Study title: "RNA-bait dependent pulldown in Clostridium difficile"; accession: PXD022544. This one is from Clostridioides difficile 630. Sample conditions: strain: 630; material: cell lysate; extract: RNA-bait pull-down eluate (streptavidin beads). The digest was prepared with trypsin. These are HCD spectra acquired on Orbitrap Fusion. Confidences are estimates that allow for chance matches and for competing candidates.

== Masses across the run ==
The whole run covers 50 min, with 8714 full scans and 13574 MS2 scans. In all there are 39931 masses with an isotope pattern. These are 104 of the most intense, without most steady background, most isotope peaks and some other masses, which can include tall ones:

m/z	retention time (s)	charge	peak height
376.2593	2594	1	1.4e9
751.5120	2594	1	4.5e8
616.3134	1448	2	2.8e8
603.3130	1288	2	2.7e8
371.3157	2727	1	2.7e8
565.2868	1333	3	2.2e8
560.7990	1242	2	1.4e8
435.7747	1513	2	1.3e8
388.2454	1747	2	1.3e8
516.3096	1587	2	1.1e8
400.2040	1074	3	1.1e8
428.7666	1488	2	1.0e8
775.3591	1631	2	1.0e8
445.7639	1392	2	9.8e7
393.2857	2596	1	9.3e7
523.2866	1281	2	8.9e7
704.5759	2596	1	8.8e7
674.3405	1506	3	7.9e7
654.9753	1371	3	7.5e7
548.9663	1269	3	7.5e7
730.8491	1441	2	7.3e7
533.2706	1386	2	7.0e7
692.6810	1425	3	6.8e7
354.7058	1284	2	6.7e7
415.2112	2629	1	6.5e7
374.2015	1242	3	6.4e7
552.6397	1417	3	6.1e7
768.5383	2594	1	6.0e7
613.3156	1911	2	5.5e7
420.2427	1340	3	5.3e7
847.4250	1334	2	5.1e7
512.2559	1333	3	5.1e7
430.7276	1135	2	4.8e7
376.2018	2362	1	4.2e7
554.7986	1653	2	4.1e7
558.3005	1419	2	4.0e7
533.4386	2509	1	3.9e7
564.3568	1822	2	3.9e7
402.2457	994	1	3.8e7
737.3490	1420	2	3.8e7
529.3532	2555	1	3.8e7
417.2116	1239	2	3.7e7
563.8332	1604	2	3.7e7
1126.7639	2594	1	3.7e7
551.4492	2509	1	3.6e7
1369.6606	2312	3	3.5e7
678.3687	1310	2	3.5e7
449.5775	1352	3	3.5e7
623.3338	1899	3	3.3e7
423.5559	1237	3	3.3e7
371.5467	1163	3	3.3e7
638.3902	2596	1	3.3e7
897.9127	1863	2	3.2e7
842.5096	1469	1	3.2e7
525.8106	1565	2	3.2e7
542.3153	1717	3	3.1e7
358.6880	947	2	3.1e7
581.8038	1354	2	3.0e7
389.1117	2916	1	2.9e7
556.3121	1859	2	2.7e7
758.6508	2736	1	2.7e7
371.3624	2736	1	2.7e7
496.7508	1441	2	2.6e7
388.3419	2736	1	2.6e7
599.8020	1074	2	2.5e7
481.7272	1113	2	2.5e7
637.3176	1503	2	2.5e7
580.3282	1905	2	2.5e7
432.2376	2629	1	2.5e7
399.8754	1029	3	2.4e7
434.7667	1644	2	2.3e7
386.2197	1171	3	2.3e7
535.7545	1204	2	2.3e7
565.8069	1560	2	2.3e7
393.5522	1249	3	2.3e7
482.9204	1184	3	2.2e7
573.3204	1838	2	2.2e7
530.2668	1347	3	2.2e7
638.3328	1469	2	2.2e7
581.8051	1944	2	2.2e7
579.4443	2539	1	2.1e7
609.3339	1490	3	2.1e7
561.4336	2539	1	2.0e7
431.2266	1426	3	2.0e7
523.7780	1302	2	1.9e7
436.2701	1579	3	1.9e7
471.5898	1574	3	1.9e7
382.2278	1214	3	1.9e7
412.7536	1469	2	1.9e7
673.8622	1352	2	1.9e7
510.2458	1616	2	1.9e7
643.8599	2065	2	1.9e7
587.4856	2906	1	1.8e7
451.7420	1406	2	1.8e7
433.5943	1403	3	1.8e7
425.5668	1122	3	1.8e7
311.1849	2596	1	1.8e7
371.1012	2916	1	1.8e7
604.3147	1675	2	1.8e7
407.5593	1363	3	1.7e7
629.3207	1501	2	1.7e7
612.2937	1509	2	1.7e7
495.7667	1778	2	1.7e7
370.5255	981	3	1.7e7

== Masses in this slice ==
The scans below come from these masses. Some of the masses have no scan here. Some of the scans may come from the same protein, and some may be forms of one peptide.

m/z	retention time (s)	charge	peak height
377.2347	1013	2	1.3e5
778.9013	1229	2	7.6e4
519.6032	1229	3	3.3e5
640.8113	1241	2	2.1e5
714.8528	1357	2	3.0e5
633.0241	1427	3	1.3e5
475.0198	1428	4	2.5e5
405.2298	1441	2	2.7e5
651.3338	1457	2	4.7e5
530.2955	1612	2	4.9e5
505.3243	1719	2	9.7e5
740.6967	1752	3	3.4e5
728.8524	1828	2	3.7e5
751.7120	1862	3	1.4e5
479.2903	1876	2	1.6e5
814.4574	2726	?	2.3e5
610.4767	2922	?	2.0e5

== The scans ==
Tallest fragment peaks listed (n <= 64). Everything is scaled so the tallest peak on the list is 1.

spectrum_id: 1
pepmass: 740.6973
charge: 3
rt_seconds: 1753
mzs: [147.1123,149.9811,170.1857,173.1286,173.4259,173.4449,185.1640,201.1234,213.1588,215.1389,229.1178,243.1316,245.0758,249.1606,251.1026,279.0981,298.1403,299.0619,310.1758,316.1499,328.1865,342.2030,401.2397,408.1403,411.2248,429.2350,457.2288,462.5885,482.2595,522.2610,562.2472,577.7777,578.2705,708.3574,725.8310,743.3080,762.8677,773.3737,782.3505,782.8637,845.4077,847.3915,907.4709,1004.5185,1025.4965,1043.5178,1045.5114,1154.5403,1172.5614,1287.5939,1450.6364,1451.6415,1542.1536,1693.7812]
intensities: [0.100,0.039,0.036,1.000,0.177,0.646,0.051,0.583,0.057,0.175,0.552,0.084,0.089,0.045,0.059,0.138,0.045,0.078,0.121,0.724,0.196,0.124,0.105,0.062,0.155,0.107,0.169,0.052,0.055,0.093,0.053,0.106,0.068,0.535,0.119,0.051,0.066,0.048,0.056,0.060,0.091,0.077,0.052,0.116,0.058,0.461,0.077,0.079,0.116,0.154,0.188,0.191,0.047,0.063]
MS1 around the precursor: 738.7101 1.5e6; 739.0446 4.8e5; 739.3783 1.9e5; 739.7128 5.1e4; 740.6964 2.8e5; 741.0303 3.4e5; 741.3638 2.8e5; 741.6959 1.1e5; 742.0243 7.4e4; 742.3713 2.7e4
Call: TVDLVEIYDEPTHPEATYK
Posterior probability: 99%
Protein: Proline racemase (CD630_32370, Q17ZY4)
Assigned peaks: 147.11 -> y1; 173.13 -> a2; 185.16 -> internal LV-CO; 201.12 -> b2; 213.16 -> internal LV; 215.14 -> internal EI-CO; 229.12 -> internal DL; 243.13 -> internal EI; 245.08 -> internal DE; 251.10 -> internal YD-CO; 279.10 -> internal YD; 298.14 -> b3-H2O; 310.18 -> y2; 316.15 -> b3; 328.19 -> internal VDL; 342.20 -> internal LVE; 401.24 -> a4; 408.14 -> internal YDE; 411.22 -> y3; 429.24 -> b4; 457.23 -> internal DLVE; 482.26 -> y4; 522.26 -> y9++; 562.25 -> internal PEATY; 577.78 -> y10-H2O++; 578.27 -> y10-NH3++; 708.36 -> y6; 725.83 -> y12++; 773.37 -> y13-H2O++; 845.41 -> y7; 1025.50 -> y9-H2O; 1043.52 -> y9; 1154.54 -> y10-H2O; 1172.56 -> y10; 1287.59 -> y11; 1450.64 -> y12; 1451.64 -> y12 13C

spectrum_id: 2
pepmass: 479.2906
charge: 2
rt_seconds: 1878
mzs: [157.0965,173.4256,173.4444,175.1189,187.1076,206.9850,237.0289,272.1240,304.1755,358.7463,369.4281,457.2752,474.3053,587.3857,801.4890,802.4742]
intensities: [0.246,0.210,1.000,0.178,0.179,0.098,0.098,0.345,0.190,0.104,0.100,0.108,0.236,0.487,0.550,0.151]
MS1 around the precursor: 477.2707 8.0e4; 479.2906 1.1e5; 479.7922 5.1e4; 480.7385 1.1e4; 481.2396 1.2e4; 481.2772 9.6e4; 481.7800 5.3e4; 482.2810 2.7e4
Call: GVDVISLVR
Posterior probability: 99%
Protein: Penicillin-binding protein 1A (CD630_23930, Q181X7)
Assigned peaks: 157.10 -> b2; 175.12 -> y1; 272.12 -> b3; 457.28 -> y4-NH3; 474.31 -> y4; 587.39 -> y5; 801.49 -> y7

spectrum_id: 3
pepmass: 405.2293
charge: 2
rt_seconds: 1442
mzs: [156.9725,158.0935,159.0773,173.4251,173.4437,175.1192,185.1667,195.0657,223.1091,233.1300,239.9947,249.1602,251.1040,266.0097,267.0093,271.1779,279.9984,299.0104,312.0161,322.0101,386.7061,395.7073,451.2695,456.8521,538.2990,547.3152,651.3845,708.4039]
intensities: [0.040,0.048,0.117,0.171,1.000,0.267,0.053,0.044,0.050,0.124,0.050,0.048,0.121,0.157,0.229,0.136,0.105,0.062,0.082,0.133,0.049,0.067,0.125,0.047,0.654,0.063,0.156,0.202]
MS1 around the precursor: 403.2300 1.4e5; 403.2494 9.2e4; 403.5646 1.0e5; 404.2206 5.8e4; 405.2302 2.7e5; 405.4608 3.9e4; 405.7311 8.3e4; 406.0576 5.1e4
Call: TGISYIR
Posterior probability: 99%
Protein: Lon protease (lon, Q180E4)
Assigned peaks: 158.09 -> y1-NH3; 159.08 -> b2; 175.12 -> y1; 271.18 -> y2-NH3; 451.27 -> y3; 538.30 -> y4; 651.38 -> y5; 708.40 -> y6

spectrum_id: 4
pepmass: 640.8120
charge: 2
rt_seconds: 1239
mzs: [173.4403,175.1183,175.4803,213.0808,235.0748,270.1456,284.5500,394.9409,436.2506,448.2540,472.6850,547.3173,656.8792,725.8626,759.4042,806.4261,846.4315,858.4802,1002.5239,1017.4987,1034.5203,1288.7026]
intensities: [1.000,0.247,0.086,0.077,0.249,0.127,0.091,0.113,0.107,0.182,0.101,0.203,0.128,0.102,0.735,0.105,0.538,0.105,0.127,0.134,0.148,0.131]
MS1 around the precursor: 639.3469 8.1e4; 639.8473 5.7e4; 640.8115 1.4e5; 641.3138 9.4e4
Call: ISSM(ox)SPDVSVSR
Posterior probability: 90%
Protein: Lon protease (lon, Q180E4)
Assigned peaks: 175.12 -> y1; 235.07 -> internal SM(ox); 270.15 -> b3-H2O; 448.25 -> y4; 547.32 -> y5; 759.40 -> y7; 846.43 -> y8

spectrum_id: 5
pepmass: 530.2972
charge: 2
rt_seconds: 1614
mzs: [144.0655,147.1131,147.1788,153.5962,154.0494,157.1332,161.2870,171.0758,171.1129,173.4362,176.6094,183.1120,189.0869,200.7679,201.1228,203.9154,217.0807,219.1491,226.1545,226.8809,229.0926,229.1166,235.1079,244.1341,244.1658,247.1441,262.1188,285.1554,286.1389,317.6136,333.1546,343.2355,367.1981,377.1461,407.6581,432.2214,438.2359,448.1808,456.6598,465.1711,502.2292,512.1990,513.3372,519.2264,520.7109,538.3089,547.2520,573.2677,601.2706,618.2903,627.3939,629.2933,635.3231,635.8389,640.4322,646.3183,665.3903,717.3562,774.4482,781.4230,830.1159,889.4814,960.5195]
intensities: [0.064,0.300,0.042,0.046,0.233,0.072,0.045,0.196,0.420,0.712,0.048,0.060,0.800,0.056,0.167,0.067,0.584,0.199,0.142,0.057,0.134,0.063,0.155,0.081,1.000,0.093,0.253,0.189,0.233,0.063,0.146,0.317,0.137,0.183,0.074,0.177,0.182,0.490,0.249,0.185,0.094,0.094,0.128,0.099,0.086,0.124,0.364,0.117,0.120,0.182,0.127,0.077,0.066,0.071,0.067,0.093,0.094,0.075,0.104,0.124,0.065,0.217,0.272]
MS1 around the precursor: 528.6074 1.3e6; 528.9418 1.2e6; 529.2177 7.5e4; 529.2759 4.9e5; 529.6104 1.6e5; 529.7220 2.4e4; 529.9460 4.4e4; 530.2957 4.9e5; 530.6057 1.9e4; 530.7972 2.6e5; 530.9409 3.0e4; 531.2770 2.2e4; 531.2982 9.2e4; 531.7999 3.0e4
Call: VADFNAVVPK
Posterior probability: 99%
Protein: Proline racemase (CD630_32370, Q17ZY4)
Assigned peaks: 147.11 -> y1; 171.11 -> b2; 226.15 -> y2-H2O; 244.17 -> y2; 285.16 -> internal NAV; 286.14 -> b3; 333.15 -> internal FNA; 343.24 -> y3; 377.15 -> internal DFN; 432.22 -> internal FNAV; 448.18 -> internal ADFN; 513.34 -> y5; 547.25 -> b5; 601.27 -> b6-NH3; 618.29 -> b6; 627.39 -> y6; 717.36 -> b7; 774.45 -> y7; 889.48 -> y8; 960.52 -> y9

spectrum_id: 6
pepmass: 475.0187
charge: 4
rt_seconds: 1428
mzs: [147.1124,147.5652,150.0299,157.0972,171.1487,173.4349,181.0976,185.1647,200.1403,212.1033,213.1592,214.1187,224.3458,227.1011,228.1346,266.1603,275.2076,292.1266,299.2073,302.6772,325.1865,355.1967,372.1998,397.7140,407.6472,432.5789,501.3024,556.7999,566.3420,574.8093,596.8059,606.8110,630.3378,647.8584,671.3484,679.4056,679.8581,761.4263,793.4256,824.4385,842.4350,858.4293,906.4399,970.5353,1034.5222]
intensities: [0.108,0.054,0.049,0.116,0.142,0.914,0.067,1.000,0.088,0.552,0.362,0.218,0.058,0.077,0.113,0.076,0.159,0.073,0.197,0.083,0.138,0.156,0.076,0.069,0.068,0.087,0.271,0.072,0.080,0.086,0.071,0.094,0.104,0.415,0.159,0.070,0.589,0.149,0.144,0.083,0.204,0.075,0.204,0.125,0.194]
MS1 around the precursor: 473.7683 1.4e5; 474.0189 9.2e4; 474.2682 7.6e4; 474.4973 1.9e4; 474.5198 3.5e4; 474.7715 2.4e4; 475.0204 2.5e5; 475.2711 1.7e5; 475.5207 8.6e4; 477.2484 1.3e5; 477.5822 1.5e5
Call: IVVGGIPNIKGNSM(ox)PEKK
Posterior probability: 90%
Protein: Proline racemase (CD630_32370, Q17ZY4)
Assigned peaks: 147.11 -> y1; 185.16 -> a2; 213.16 -> b2; 214.12 -> internal VGG; 228.13 -> internal GGI; 275.21 -> y2; 299.21 -> internal IKG; 325.19 -> internal IPN; 355.20 -> internal PEK; 501.30 -> y4; 647.86 -> y12-CH4SO++; 671.35 -> y12-NH3++; 679.86 -> y12++; 761.43 -> y15-CH4SO++; 793.43 -> y15++; 842.44 -> y8-CH4SO; 906.44 -> y8; 970.54 -> y9-CH4SO; 1034.52 -> y9

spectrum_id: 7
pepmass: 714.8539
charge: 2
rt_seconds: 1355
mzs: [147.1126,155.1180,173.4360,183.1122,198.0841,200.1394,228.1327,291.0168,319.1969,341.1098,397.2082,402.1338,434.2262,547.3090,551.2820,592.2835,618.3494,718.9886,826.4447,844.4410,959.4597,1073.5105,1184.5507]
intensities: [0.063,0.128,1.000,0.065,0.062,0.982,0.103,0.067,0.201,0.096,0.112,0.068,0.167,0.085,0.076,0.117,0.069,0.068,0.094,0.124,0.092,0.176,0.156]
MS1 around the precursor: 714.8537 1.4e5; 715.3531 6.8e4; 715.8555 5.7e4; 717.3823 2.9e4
Call: NIQNDEPALDTAK
Posterior probability: 99%
Protein: Transcriptional regulator, RpiR family (CD630_22350, Q185B1)
Assigned peaks: 147.11 -> y1; 200.14 -> a2; 228.13 -> b2; 319.20 -> y3; 397.21 -> internal PALD; 434.23 -> y4; 547.31 -> y5; 592.28 -> y11-H2O++; 618.35 -> y6; 844.44 -> y8; 959.46 -> y9; 1073.51 -> y10; 1184.55 -> y11-NH3

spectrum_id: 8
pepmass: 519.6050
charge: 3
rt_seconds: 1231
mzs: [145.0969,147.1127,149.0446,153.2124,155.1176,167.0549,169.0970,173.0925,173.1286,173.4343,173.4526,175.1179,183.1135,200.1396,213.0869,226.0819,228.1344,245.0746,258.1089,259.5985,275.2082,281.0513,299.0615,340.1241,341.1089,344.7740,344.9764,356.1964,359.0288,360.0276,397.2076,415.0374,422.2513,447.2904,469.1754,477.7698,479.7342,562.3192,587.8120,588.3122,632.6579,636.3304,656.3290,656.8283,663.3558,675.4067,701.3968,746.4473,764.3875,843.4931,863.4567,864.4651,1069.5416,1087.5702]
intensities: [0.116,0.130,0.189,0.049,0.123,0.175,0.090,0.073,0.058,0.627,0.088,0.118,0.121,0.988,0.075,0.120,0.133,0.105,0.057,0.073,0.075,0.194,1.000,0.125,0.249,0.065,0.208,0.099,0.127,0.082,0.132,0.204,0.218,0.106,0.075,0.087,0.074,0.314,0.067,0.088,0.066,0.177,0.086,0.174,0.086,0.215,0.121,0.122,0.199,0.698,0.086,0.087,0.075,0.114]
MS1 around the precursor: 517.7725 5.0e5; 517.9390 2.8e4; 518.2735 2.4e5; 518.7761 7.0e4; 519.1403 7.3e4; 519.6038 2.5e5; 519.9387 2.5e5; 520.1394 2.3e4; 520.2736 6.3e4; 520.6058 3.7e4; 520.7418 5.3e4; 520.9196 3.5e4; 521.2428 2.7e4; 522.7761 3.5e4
Against scan 7, this peptide measures about 128.10 Da heavier. Recurring here: that scan's b2 and y1. Moved by the same mass: scan 7's y3 to 447.29 (y4 here), y4 to 562.32 (y5 here), y5 to 675.41 (y6 here), y6 to 746.45 (y7 here), y9 to 1087.57 (y10 here).
Call: NIQNDEPALDTAKK
Posterior probability: 90%
Protein: Transcriptional regulator, RpiR family (CD630_22350, Q185B1)
Assigned peaks: 147.11 -> y1; 200.14 -> a2; 228.13 -> b2; 275.21 -> y2; 356.20 -> b3; 397.21 -> internal PALD; 422.25 -> y8++; 447.29 -> y4; 477.77 -> y9-H2O++; 562.32 -> y5; 656.33 -> y12-H2O++; 656.83 -> y12-NH3++; 675.41 -> y6; 746.45 -> y7; 843.49 -> y8; 1069.54 -> y10-H2O; 1087.57 -> y10

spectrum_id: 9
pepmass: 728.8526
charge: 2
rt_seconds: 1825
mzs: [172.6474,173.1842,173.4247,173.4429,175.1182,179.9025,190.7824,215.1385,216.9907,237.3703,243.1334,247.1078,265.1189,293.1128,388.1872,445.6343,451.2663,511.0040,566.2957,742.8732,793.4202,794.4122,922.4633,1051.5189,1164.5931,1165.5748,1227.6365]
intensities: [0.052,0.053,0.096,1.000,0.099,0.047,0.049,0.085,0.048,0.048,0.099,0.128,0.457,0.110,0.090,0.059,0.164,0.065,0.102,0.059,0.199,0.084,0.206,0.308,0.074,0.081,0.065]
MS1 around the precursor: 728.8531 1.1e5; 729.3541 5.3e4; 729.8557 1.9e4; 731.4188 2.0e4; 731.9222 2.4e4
Call: EYLEENLDYLR
Posterior probability: 99%
Protein: Proline racemase (CD630_32370, Q17ZY4)
Assigned peaks: 175.12 -> y1; 215.14 -> internal LE-CO; 243.13 -> internal LE; 265.12 -> a2; 293.11 -> b2; 388.19 -> b3-H2O; 451.27 -> y3; 566.30 -> y4; 793.42 -> y6; 922.46 -> y7; 1051.52 -> y8; 1164.59 -> y9

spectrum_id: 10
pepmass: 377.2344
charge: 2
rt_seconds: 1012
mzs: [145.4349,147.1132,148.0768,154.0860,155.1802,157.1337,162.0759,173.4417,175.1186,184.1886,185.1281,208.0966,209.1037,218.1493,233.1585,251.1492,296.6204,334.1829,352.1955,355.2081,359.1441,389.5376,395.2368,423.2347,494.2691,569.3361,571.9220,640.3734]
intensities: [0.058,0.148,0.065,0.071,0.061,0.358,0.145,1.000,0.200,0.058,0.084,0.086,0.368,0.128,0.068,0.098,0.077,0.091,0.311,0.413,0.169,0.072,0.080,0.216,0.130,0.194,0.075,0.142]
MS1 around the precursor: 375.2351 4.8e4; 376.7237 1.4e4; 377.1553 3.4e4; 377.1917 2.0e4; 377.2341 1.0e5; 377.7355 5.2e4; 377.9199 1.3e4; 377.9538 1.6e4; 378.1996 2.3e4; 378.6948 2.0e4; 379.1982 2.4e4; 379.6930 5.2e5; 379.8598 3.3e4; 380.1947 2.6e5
Call: LATLHAK
Posterior probability: 95%
Protein: Proline racemase (CD630_32370, Q17ZY4)
Assigned peaks: 147.11 -> y1; 157.13 -> a2; 185.13 -> b2; 218.15 -> y2; 352.20 -> internal TLH; 355.21 -> y3; 423.23 -> internal ATLH; 569.34 -> y5; 640.37 -> y6

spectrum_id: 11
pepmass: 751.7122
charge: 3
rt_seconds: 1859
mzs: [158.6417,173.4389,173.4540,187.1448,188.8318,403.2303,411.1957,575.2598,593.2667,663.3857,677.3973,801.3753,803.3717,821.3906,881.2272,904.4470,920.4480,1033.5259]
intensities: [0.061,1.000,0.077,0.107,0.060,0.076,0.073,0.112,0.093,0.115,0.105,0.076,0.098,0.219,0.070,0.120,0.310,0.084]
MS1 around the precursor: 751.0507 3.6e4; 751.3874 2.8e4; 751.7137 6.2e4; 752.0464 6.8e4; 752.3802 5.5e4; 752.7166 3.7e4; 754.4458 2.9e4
Call: no reliable match

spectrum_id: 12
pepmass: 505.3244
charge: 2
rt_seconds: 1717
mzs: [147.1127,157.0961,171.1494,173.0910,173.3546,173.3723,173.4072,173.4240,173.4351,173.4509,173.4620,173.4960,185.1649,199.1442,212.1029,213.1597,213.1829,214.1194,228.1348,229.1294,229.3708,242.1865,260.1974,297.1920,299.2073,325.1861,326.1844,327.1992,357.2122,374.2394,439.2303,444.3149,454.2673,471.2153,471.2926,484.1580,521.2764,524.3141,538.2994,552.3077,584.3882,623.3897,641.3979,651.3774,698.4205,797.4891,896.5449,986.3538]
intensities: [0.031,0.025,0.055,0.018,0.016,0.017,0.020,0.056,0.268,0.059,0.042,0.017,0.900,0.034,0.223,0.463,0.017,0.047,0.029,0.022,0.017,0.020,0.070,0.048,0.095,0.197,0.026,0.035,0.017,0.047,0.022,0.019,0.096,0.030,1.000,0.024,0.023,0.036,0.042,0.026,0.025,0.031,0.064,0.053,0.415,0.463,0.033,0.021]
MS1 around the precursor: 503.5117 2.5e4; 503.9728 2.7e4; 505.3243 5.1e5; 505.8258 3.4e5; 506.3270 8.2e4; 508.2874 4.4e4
Call: IVVGGIPNIK
Posterior probability: 99%
Protein: Proline racemase (CD630_32370, Q17ZY4)
Assigned peaks: 147.11 -> y1; 157.10 -> internal VG; 171.15 -> internal VV-CO; 185.16 -> a2; 199.14 -> internal VV; 212.10 -> internal PN; 213.16 -> b2; 214.12 -> internal VGG; 228.13 -> internal NI; 242.19 -> y2-H2O; 260.20 -> y2; 325.19 -> internal IPN; 357.21 -> y3-NH3; 374.24 -> y3; 454.27 -> y4-NH3; 471.29 -> y4; 641.40 -> y6; 698.42 -> y7; 797.49 -> y8

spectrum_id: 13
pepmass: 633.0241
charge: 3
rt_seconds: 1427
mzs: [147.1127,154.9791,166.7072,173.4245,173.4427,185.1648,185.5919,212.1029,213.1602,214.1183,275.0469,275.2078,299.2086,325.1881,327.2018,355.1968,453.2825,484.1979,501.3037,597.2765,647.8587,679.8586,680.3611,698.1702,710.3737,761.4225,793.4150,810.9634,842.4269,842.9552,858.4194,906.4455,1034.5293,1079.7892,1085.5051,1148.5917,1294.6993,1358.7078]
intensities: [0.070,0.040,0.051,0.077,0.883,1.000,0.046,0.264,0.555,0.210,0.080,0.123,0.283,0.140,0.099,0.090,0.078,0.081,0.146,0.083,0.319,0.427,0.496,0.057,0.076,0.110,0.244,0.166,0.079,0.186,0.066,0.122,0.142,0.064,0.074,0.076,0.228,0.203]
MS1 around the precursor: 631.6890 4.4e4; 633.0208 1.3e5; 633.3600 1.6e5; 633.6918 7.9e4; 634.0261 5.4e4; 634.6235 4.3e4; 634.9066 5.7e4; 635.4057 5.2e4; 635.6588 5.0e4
Same neutral mass as scan 6, at another charge and at about the same time. The peaks in common include scan 6's b2, y1, y2, y4, y9, y12++ and y15++.
Call: IVVGGIPNIKGNSM(ox)PEKK
Posterior probability: 90%
Protein: Proline racemase (CD630_32370, Q17ZY4)
Assigned peaks: 147.11 -> y1; 185.16 -> a2; 212.10 -> internal PN; 213.16 -> b2; 214.12 -> internal VGG; 275.21 -> y2; 299.21 -> internal IKG; 325.19 -> internal IPN; 327.20 -> internal VGGI; 355.20 -> internal PEK; 453.28 -> internal PNIK; 501.30 -> y4; 647.86 -> y12-CH4SO++; 679.86 -> y12++; 680.36 -> y12++ 13C; 761.42 -> y15-CH4SO++; 793.42 -> y15++; 842.96 -> y16++; 1034.53 -> y9; 1358.71 -> y12

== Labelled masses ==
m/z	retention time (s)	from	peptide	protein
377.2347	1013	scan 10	LATLHAK	CD630_32370
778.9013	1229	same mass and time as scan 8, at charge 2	NIQNDEPALDTAKK	Transcriptional regulator, RpiR family (Q185B1)
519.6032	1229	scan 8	NIQNDEPALDTAKK	Transcriptional regulator, RpiR family (Q185B1)
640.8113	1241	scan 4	ISSM(ox)SPDVSVSR	lon
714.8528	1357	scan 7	NIQNDEPALDTAK	Transcriptional regulator, RpiR family (Q185B1)
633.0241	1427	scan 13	IVVGGIPNIKGNSM(ox)PEKK	CD630_32370
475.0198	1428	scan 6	IVVGGIPNIKGNSM(ox)PEKK	CD630_32370
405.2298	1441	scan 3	TGISYIR	lon
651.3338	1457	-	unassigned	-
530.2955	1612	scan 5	VADFNAVVPK	CD630_32370
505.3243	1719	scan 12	IVVGGIPNIK	CD630_32370
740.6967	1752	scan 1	TVDLVEIYDEPTHPEATYK	CD630_32370
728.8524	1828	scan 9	EYLEENLDYLR	CD630_32370
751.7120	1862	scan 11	unassigned	-
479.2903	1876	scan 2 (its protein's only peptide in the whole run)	GVDVISLVR	Penicillin-binding protein 1A (Q181X7) (rests on one peptide)
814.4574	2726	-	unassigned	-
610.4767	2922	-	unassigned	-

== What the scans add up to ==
- Scans 1, 5, 6, 9, 10, 12 and 13: 6 peptides of Proline racemase (CD630_32370, Q17ZY4). These scans cover residues 21-49, 222-240, 263-269 and 298-307 of its 335 residues.
- Scans 3 and 4: 2 peptides of Lon protease (lon, Q180E4). These scans cover residues 287-298 and 647-653 of its 787 residues.
- Scans 7 and 8: 2 peptides of Transcriptional regulator, RpiR family (CD630_22350, Q185B1). These scans cover residues 86-99 of its 282 residues.